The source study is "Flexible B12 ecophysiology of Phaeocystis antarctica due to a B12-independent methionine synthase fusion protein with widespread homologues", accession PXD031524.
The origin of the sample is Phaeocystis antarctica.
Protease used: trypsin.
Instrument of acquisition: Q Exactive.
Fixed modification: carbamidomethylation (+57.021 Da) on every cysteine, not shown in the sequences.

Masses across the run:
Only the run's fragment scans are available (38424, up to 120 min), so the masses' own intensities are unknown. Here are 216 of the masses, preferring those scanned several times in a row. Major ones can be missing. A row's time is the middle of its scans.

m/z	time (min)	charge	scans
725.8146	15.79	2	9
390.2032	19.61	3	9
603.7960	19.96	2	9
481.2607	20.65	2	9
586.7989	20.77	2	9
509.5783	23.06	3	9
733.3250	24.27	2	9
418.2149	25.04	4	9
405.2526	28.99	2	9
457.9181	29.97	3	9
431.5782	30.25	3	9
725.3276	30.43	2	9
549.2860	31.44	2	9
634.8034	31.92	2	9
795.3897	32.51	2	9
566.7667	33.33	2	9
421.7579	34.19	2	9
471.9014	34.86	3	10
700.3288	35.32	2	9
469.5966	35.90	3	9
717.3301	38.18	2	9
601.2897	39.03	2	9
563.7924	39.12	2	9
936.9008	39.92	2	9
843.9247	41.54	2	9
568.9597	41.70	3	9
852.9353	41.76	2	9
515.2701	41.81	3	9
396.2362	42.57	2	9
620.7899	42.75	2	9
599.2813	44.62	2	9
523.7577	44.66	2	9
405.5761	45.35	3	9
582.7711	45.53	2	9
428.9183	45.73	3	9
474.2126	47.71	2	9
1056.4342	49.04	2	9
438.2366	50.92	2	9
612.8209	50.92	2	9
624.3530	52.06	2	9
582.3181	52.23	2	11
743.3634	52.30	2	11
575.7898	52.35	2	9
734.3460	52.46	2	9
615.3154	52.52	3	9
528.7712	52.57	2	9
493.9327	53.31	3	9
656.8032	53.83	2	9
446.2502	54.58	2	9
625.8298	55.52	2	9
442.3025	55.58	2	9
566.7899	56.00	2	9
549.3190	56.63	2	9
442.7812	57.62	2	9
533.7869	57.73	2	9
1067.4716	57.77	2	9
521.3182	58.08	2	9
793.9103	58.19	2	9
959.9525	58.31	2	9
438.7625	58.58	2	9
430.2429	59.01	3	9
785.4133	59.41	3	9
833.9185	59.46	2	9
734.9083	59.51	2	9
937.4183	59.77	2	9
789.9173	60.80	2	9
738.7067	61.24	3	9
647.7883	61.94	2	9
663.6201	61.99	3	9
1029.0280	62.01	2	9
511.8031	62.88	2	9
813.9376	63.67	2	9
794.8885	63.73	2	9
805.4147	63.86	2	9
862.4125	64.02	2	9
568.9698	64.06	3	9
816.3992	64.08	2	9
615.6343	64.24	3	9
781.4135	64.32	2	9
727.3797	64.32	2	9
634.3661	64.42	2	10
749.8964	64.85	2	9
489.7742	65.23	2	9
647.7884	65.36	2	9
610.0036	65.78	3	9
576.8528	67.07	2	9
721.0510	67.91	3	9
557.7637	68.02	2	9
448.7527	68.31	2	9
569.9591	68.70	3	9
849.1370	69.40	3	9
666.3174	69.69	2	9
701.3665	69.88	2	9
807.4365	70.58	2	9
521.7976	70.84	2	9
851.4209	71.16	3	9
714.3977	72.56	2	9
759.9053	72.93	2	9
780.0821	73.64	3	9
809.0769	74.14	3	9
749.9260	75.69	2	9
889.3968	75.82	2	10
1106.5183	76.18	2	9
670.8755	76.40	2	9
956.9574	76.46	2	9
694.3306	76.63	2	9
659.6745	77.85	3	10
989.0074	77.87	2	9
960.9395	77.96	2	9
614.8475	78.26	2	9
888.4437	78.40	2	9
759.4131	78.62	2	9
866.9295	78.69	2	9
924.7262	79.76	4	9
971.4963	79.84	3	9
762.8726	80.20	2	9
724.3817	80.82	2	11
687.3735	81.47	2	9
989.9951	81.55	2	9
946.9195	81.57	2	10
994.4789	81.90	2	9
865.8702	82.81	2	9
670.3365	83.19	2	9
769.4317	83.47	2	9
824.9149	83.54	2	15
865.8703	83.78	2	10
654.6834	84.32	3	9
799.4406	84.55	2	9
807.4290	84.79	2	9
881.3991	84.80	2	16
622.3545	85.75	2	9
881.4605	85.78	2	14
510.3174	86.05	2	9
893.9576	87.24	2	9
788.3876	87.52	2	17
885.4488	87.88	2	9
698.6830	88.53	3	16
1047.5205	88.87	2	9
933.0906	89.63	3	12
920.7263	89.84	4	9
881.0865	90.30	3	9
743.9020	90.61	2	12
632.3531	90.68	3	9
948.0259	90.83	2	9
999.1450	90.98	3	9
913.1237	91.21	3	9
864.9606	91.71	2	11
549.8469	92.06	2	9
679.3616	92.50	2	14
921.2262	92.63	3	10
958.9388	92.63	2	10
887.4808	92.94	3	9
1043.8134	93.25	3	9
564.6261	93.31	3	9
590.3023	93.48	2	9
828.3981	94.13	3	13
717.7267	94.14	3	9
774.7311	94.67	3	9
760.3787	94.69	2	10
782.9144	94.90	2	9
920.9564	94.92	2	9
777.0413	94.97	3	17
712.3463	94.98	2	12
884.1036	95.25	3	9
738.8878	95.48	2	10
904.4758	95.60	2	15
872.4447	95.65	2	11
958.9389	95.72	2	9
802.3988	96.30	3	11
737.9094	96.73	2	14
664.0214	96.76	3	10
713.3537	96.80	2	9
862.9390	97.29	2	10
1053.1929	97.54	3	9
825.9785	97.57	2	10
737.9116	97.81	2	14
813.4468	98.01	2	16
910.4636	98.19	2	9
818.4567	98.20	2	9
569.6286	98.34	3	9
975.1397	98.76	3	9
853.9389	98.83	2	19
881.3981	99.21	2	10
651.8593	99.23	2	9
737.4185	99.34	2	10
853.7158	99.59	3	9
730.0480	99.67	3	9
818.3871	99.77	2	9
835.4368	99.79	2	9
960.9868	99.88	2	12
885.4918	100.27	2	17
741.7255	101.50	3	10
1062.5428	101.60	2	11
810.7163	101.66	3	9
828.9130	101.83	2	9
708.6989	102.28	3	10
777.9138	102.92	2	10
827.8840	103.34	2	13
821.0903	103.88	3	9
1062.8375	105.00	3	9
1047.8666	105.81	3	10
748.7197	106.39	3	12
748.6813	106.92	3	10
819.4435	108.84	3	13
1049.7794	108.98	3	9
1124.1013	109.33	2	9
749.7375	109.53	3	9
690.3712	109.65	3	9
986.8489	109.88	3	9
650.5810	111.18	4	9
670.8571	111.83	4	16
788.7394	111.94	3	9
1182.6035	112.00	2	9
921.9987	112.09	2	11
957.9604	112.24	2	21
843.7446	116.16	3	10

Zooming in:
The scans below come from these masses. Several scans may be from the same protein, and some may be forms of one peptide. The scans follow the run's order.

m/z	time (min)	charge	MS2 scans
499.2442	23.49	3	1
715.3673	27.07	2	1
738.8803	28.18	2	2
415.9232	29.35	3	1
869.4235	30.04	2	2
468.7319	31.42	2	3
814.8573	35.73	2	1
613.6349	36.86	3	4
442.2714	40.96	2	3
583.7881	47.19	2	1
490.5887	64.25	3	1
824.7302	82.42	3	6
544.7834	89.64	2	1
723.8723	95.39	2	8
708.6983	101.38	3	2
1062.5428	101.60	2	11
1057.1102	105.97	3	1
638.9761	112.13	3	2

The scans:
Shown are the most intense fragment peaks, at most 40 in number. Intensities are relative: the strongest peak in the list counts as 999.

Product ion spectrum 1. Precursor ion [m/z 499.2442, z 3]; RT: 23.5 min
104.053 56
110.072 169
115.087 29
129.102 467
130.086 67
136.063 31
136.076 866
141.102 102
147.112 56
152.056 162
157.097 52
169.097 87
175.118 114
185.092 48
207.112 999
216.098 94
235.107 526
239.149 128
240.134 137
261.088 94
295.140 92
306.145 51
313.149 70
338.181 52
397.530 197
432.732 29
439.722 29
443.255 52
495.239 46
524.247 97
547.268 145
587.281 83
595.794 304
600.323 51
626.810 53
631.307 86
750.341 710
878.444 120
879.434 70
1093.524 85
Assignment: AYAPSQKPEGERY [99%]
Protein: Multifunctional fusion protein (rbcS, G9FID9)
Identified fragments: 338.181 = y2, 524.247 = y4, 750.341 = y6, 878.444 = y7, 439.722 = y7++, 1093.524 = y9, 547.268 = y9++, 595.794 = y10++, 397.530 = y10+++, 631.307 = y11++, 235.107 = b2, 306.145 = b3, 495.239 = y8-NH3++, 587.281 = y10-NH3++, 207.112 = a2, 141.102 = internal AP-CO, 157.097 = internal PS-CO, 169.097 = internal AP, 185.092 = internal PS, 216.098 = internal SQ, 295.140 = internal PSQ-H2O, 313.149 = internal PSQ, 136.076 = Y immonium

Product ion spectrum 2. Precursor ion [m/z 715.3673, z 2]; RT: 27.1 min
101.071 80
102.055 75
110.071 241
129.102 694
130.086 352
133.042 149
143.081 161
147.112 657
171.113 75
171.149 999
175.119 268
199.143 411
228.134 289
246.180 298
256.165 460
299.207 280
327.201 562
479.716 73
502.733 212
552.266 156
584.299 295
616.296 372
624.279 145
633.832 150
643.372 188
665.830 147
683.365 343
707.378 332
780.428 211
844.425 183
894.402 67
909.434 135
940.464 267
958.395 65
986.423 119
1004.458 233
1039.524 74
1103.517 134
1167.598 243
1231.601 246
Assignment: VVGAVCHGSM(ox)GLVK [99%]
Protein: DJ-1/PfpI domain-containing protein (PANT1444_LOCUS17454, A0A7S0NBL2)
Identified fragments: 147.112 = y1, 246.180 = y2, 707.378 = y7, 844.425 = y8, 1004.458 = y9, 502.733 = y9++, 1103.517 = y10, 552.266 = y10++, 1231.601 = y12, 616.296 = y12++, 665.830 = y13++, 199.143 = b2, 256.165 = b3, 327.201 = b4, 129.102 = y1-H2O, 130.086 = y1-NH3, 643.372 = y7-CH4SO, 780.428 = y8-CH4SO, 940.464 = y9-CH4SO, 1039.524 = y10-CH4SO, 584.299 = y12-CH4SO++, 633.832 = y13-CH4SO++, 171.149 = a2, 299.207 = a4, 683.365 = precursor-CH4SO++, 171.113 = internal AV, 228.134 = internal VGA, 110.071 = H immonium, 133.042 = C(cam) immonium

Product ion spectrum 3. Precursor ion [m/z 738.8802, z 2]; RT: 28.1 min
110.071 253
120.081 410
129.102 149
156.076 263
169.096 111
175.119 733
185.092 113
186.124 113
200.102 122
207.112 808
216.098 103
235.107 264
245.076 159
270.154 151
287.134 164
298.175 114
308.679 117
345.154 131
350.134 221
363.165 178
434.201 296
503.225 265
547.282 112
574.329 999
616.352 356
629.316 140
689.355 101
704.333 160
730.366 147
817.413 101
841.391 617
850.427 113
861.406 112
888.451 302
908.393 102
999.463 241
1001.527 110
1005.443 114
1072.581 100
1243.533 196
Assignment: FSQALAQDP(ox)ATRR [70%]; other [30%]
Protein: Photosystem I P700 chlorophyll a apoprotein A2 (psaB, G9FI91), if the peptide is right
Identified fragments: 175.119 = y1, 616.352 = y5, 235.107 = b2, 363.165 = b3, 434.201 = b4, 547.282 = b5, 861.406 = b8, 345.154 = b3-H2O, 207.112 = a2, 730.366 = precursor-NH3++, 287.134 = internal SQA, 120.081 = F immonium

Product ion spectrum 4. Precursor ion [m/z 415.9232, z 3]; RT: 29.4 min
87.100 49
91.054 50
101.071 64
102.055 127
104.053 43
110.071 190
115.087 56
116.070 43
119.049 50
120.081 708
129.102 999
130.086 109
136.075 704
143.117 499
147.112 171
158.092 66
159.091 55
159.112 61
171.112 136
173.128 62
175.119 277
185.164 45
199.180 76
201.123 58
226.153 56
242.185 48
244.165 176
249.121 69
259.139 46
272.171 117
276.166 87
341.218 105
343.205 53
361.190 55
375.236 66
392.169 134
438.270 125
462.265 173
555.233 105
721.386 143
Assignment: AVLLKPDAPPPK [99%]
Protein: Protoporphyrinogen oxidase (PANT1444_LOCUS7479, A0A7S0EFG3)
Identified fragments: 147.112 = y1, 244.165 = y2, 341.218 = y3, 438.270 = y4, 721.386 = y7, 171.112 = b2, 129.102 = y1-H2O, 130.086 = y1-NH3, 226.153 = y2-H2O, 143.117 = a2

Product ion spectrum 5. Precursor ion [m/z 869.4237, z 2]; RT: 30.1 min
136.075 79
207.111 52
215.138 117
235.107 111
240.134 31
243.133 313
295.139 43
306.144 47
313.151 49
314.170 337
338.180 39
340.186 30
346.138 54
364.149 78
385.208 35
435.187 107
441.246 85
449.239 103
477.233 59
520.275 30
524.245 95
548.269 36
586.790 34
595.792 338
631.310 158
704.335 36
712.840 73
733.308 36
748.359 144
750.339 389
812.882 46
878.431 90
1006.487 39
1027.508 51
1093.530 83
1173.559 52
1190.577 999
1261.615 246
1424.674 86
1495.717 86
Relative to scan 1, this peptide measures about 242.12 Da heavier. Shared peaks include that scan's y2, y4, y6, y7, y9, y10++ and y11++. Shifted by that mass: scan 1's b2 to 477.233 (b4 here), b3 to 548.269 (b5 here).
Assignment: IEAYAPSQKPEGERY [99%]
Protein: Multifunctional fusion protein (rbcS, G9FID9)
Identified fragments: 338.180 = y2, 524.245 = y4, 750.339 = y6, 878.431 = y7, 1006.487 = y8, 1093.530 = y9, 1190.577 = y10, 595.792 = y10++, 1261.615 = y11, 631.310 = y11++, 1424.674 = y12, 712.840 = y12++, 1495.717 = y13, 748.359 = y13++, 812.882 = y14++, 243.133 = b2, 314.170 = b3, 477.233 = b4, 548.269 = b5, 733.308 = y6-NH3, 1173.559 = y10-NH3, 586.790 = y10-H2O++, 704.335 = y12-NH3++, 215.138 = a2, 449.239 = a4, 520.275 = a5, 207.111 = internal AY-CO, 235.107 = internal AY, 295.139 = internal PSQ-H2O, 306.144 = internal AYA, 313.151 = internal PSQ, 346.138 = internal EAY-H2O, 364.149 = internal EAY, 435.187 = internal EAYA, 441.246 = internal PSQK, 136.075 = Y immonium

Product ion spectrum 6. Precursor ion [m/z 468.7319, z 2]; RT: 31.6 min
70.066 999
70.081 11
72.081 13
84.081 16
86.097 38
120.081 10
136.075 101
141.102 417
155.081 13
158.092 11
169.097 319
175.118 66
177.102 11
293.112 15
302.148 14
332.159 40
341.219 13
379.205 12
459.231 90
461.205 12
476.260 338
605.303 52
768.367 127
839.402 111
Assignment: PAYEPGFR [99%]
Protein: Multifunctional fusion protein (rbcS, G9FID9)
Identified fragments: 175.118 = y1, 379.205 = y3, 476.260 = y4, 605.303 = y5, 768.367 = y6, 839.402 = y7, 169.097 = b2, 332.159 = b3, 461.205 = b4, 158.092 = y1-NH3, 459.231 = y4-NH3, 141.102 = a2, 155.081 = internal PG, 293.112 = internal YE, 302.148 = internal PGF, 70.066 = P immonium, 120.081 = F immonium, 136.075 = Y immonium

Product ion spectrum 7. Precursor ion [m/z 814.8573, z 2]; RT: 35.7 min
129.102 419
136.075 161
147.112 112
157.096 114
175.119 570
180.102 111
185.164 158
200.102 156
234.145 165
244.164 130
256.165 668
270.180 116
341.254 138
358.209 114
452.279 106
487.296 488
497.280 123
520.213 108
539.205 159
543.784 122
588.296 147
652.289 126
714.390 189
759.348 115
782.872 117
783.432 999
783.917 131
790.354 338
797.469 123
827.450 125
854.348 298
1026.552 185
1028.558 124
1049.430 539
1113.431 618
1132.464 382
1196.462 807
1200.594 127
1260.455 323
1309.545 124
Assignment: VGVIM(ox)GSDSDLGCM(ox)R [99%]
Protein: phosphoribosylaminoimidazole carboxylase (PANT1444_LOCUS3133, A0A7S0E463)
Identified fragments: 175.119 = y1, 539.205 = y4, 652.289 = y5, 854.348 = y7, 1113.431 = y10, 1260.455 = y11, 157.096 = b2, 256.165 = b3, 790.354 = y7-CH4SO, 1049.430 = y10-CH4SO, 1196.462 = y11-CH4SO, 1309.545 = y12-CH4SO, 129.102 = a2, 270.180 = internal GVI

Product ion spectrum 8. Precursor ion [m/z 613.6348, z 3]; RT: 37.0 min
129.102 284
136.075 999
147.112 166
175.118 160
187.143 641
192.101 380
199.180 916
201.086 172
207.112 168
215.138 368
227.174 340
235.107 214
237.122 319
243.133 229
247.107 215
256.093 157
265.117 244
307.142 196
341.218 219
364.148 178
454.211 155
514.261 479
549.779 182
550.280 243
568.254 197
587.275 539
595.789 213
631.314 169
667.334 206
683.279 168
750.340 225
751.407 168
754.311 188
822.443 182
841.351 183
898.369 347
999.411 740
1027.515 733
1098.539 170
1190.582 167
Assignment: YTIEAYAPSQKPEGER [90%]
Protein: Multifunctional fusion protein (rbcS, G9FID9)
Identified fragments: 175.118 = y1, 587.275 = y5, 1027.515 = y9, 514.261 = y9++, 549.779 = y10++, 631.314 = y11++, 265.117 = b2, 247.107 = b2-H2O, 237.122 = a2, 364.148 = internal EAY, 667.334 = internal PSQKPE, 136.075 = Y immonium, 550.280 = y10++ isotope

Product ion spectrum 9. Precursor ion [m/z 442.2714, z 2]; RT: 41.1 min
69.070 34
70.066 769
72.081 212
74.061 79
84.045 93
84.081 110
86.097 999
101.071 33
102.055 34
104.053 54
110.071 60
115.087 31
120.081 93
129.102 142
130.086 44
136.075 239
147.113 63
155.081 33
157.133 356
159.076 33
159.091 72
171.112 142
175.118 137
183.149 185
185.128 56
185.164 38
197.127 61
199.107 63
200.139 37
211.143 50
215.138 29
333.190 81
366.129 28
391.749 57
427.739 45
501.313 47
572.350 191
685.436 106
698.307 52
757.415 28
Assignment: TPIANLVR [99%]
Protein: Photosystem I P700 chlorophyll a apoprotein A2 (psaB, G9FI91)
Identified fragments: 175.118 = y1, 501.313 = y4, 572.350 = y5, 685.436 = y6, 391.749 = y7++, 199.107 = b2, 74.061 = a1, 171.112 = a2, 157.133 = internal IA-CO, 183.149 = internal PI-CO, 185.128 = internal IA, 211.143 = internal PI, 70.066 = P immonium, 72.081 = V immonium, 86.097 = L/I immonium

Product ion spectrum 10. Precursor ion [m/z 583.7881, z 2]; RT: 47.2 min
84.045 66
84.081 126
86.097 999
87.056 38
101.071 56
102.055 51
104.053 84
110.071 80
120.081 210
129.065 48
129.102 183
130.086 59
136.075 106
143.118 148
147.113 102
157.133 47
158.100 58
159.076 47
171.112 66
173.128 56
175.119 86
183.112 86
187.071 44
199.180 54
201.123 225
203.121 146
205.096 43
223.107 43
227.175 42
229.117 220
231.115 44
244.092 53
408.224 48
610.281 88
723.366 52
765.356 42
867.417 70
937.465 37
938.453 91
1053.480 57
Assignment: IDAGSLSDNFK [99%]
Protein: DJ-1/PfpI domain-containing protein (PANT1444_LOCUS17454, A0A7S0NBL2)
Identified fragments: 147.113 = y1, 408.224 = y3, 610.281 = y5, 723.366 = y6, 867.417 = y8, 938.453 = y9, 1053.480 = y10, 229.117 = b2, 129.102 = y1-H2O, 130.086 = y1-NH3, 201.123 = a2, 101.071 = internal AG-CO, 129.065 = internal AG, 159.076 = internal DA-CO, 187.071 = internal DA, 244.092 = internal DAG, 84.081 = K-NH3 immonium, 86.097 = L/I immonium, 87.056 = N immonium, 120.081 = F immonium

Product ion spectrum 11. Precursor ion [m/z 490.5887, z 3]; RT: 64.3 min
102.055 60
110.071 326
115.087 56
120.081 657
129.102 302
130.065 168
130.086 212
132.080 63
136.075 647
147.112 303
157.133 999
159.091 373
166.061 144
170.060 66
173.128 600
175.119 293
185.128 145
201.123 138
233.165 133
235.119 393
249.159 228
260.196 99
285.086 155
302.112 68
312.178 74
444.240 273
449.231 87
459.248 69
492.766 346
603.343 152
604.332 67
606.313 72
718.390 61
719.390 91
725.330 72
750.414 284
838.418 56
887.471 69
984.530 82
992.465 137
Assignment: AIWDPHFGQSAIK [99%]
Protein: Photosystem I P700 chlorophyll a apoprotein A2 (psaB, G9FI91)
Identified fragments: 147.112 = y1, 260.196 = y2, 603.343 = y6, 750.414 = y7, 887.471 = y8, 444.240 = y8++, 984.530 = y9, 492.766 = y9++, 185.128 = b2, 129.102 = y1-H2O, 130.086 = y1-NH3, 201.123 = y4-NH3++, 157.133 = a2, 235.119 = internal PH, 302.112 = internal WD, 110.071 = H immonium, 120.081 = F immonium, 159.091 = W immonium

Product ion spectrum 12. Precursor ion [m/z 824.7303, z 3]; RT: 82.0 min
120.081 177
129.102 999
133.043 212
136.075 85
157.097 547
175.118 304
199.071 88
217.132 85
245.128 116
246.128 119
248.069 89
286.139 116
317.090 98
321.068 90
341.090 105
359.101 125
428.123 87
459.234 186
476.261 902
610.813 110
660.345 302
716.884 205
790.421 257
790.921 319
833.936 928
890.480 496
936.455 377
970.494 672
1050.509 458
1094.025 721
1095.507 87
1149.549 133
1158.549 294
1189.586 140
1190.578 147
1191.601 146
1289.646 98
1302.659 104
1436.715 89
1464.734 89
Assignment: GVESCCLSFIVQRPAYEPGFR [99%]
Protein: Multifunctional fusion protein (rbcS, G9FID9)
Identified fragments: 175.118 = y1, 476.261 = y4, 936.455 = y8, 610.813 = y10++, 660.345 = y11++, 716.884 = y12++, 790.421 = y13++, 833.936 = y14++, 890.480 = y15++, 970.494 = y16++, 1050.509 = y17++, 1094.025 = y18++, 1158.549 = y19++, 157.097 = b2, 286.139 = b3, 459.234 = y4-NH3, 1302.659 = y11-NH3, 129.102 = a2, 248.069 = internal SC, 321.068 = internal CC, 120.081 = F immonium, 133.043 = C(cam) immonium, 136.075 = Y immonium, 790.921 = y13++ isotope

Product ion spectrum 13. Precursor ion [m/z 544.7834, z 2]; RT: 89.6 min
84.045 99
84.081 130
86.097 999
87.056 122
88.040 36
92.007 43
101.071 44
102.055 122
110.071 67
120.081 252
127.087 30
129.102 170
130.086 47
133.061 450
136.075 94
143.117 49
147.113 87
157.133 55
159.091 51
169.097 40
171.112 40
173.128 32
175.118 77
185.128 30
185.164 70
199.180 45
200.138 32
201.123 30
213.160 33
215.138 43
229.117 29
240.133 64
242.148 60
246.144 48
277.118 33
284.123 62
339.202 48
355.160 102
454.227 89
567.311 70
Assignment: DPAAVLFEIN [99%]
Protein: Multifunctional fusion protein (rbcS, G9FID9)
Identified fragments: 133.061 = y1, 246.144 = y2, 284.123 = b3, 355.160 = b4, 454.227 = b5, 567.311 = b6, 229.117 = y2-NH3, 88.040 = a1, 143.117 = internal AV-CO, 169.097 = internal PA, 171.112 = internal AV, 185.164 = internal VL-CO, 213.160 = internal VL, 240.133 = internal PAA, 242.148 = internal AAV, 277.118 = internal FE, 339.202 = internal PAAV, 84.045 = E-H2O immonium, 86.097 = L/I immonium, 87.056 = N immonium, 102.055 = E immonium, 120.081 = F immonium

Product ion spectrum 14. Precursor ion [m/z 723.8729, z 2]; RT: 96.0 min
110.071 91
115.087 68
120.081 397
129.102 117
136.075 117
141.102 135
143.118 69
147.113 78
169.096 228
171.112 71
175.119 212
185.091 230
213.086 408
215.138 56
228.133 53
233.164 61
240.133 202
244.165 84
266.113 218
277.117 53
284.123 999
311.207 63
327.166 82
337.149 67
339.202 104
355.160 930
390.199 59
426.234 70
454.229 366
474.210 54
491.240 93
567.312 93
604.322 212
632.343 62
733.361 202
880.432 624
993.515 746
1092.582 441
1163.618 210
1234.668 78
Against scan 13, the neutral mass is about 358.18 Da heavier. Recurring here: that scan's b3, b4, b5 and b6. Moved by the same mass: that scan's y1 to 491.240 (y4 here), y2 to 604.322 (y5 here).
Assignment: DPAAVLFEINMAR [99%]
Protein: Multifunctional fusion protein (rbcS, G9FID9)
Identified fragments: 175.119 = y1, 491.240 = y4, 604.322 = y5, 733.361 = y6, 880.432 = y7, 993.515 = y8, 1092.582 = y9, 1163.618 = y10, 1234.668 = y11, 213.086 = b2, 284.123 = b3, 355.160 = b4, 454.229 = b5, 567.312 = b6, 474.210 = y4-NH3, 266.113 = b3-H2O, 337.149 = b4-H2O, 185.091 = a2, 327.166 = a4, 426.234 = a5, 141.102 = internal PA-CO, 143.118 = internal AV-CO, 169.096 = internal PA, 171.112 = internal AV, 228.133 = internal IN, 240.133 = internal PAA, 277.117 = internal FE, 339.202 = internal PAAV, 390.199 = internal LFE, 120.081 = F immonium

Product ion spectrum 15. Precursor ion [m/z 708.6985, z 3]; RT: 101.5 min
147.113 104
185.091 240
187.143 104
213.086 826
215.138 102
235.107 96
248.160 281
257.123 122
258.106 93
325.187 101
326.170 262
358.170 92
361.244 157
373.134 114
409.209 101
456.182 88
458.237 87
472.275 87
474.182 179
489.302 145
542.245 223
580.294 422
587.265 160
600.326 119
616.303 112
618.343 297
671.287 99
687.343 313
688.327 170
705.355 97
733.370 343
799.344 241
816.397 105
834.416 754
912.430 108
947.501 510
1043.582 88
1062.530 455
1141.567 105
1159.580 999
Assignment: LTQGAFSFLPDLTDEQITK [99%]
Protein: Multifunctional fusion protein (rbcS, G9FID9)
Identified fragments: 147.113 = y1, 248.160 = y2, 361.244 = y3, 489.302 = y4, 618.343 = y5, 733.370 = y6, 834.416 = y7, 947.501 = y8, 1062.530 = y9, 1159.580 = y10, 580.294 = y10++, 215.138 = b2, 705.355 = b7, 472.275 = y4-NH3, 1141.567 = y10-H2O, 325.187 = b3-H2O, 326.170 = b3-NH3, 687.343 = b7-H2O, 688.327 = b7-NH3, 187.143 = a2, 185.091 = internal PD-CO, 213.086 = internal PD, 235.107 = internal FS, 257.123 = internal QGA, 258.106 = internal EQ, 358.170 = internal TQGA, 373.134 = internal DEQ, 474.182 = internal TDEQ, 542.245 = internal PDLTD, 671.287 = internal PDLTDE

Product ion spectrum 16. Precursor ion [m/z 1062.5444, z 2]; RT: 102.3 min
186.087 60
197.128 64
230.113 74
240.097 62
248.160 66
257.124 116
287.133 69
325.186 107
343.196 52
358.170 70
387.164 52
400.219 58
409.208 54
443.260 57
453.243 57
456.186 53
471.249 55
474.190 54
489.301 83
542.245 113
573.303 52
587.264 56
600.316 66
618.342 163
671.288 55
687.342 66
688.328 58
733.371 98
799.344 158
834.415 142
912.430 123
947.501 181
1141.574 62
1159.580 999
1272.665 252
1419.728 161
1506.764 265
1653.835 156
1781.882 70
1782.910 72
The same neutral mass as scan 15, in a different charge state. The peaks in common include scan 15's y2, y4, y5, y6, y7, y8 and y10.
Assignment: LTQGAFSFLPDLTDEQITK [99%]
Protein: Multifunctional fusion protein (rbcS, G9FID9)
Identified fragments: 248.160 = y2, 489.301 = y4, 618.342 = y5, 733.371 = y6, 834.415 = y7, 947.501 = y8, 1159.580 = y10, 1272.665 = y11, 1419.728 = y12, 1653.835 = y14, 1781.882 = y16, 343.196 = b3, 400.219 = b4, 471.249 = b5, 1506.764 = b14, 1141.574 = y10-H2O, 197.128 = b2-H2O, 325.186 = b3-H2O, 453.243 = b5-H2O, 600.316 = b6-H2O, 687.342 = b7-H2O, 688.328 = b7-NH3, 443.260 = a5, 186.087 = internal QG, 230.113 = internal TQ, 257.124 = internal QGA, 287.133 = internal TQG, 358.170 = internal TQGA, 542.245 = internal PDLTD, 671.288 = internal PDLTDE

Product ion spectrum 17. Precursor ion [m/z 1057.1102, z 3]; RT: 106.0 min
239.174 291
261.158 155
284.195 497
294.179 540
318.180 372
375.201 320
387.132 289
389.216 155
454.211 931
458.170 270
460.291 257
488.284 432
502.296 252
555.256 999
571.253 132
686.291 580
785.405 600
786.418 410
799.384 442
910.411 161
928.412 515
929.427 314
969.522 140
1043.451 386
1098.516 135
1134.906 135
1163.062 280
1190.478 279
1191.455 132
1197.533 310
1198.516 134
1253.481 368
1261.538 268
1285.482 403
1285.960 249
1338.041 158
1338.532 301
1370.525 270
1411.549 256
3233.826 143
Assignment: unknown

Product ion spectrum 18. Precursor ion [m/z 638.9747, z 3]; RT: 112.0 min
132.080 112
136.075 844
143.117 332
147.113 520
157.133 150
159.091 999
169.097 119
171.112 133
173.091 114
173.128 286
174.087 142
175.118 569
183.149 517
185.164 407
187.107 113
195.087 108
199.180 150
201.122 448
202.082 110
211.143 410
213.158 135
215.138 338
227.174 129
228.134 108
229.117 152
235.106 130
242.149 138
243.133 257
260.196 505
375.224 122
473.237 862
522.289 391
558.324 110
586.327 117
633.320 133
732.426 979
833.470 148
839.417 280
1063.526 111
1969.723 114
Assignment: NSYWEM(ox)WGLPLFDIK [90%]
Protein: Multifunctional fusion protein (rbcS, G9FID9)
Identified fragments: 147.113 = y1, 260.196 = y2, 375.224 = y3, 522.289 = y4, 732.426 = y6, 202.082 = b2, 174.087 = a2, 473.237 = internal PLFD, 136.075 = Y immonium, 159.091 = W immonium

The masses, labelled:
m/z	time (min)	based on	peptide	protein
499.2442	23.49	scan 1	AYAPSQKPEGERY	rbcS
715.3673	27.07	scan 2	VVGAVCHGSM(ox)GLVK	DJ-1/PfpI domain-containing protein (A0A7S0NBL2)
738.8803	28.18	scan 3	FSQALAQDP(ox)ATRR (uncertain)	psaB, if the peptide is right
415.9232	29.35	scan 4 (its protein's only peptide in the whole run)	AVLLKPDAPPPK	Protoporphyrinogen oxidase (A0A7S0EFG3) (rests on one peptide)
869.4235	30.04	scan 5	IEAYAPSQKPEGERY	rbcS
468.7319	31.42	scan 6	PAYEPGFR	rbcS
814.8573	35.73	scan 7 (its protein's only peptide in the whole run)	VGVIM(ox)GSDSDLGCM(ox)R	phosphoribosylaminoimidazole carboxylase (A0A7S0E463) (rests on one peptide)
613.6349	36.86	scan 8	YTIEAYAPSQKPEGER	rbcS
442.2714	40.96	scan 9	TPIANLVR	psaB
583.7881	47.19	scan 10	IDAGSLSDNFK	DJ-1/PfpI domain-containing protein (A0A7S0NBL2)
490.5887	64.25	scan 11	AIWDPHFGQSAIK	psaB
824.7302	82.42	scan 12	GVESCCLSFIVQRPAYEPGFR	rbcS
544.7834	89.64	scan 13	DPAAVLFEIN	rbcS
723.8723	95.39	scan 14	DPAAVLFEINMAR	rbcS
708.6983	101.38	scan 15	LTQGAFSFLPDLTDEQITK	rbcS
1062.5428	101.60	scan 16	LTQGAFSFLPDLTDEQITK	rbcS
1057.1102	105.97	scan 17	unknown	-
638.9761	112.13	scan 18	NSYWEM(ox)WGLPLFDIK	rbcS

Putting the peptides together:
- Scans 1, 5, 6, 8, 12, 13, 14, 15, 16 and 18: 9 peptides of Multifunctional fusion protein (rbcS, G9FID9). These scans cover residues 3-21, 45-72, 90-110 and 123-139 of its 139 residues.
- Scans 2 and 10: 2 peptides of DJ-1/PfpI domain-containing protein (PANT1444_LOCUS17454, A0A7S0NBL2). These scans cover residues 72-82 and 145-158 of its 241 residues.
- Scans 9 and 11: 2 peptides of Photosystem I P700 chlorophyll a apoprotein A2 (psaB, G9FI91). These scans cover residues 90-102 and 685-692 of its 734 residues. Scan 3 may belong here too.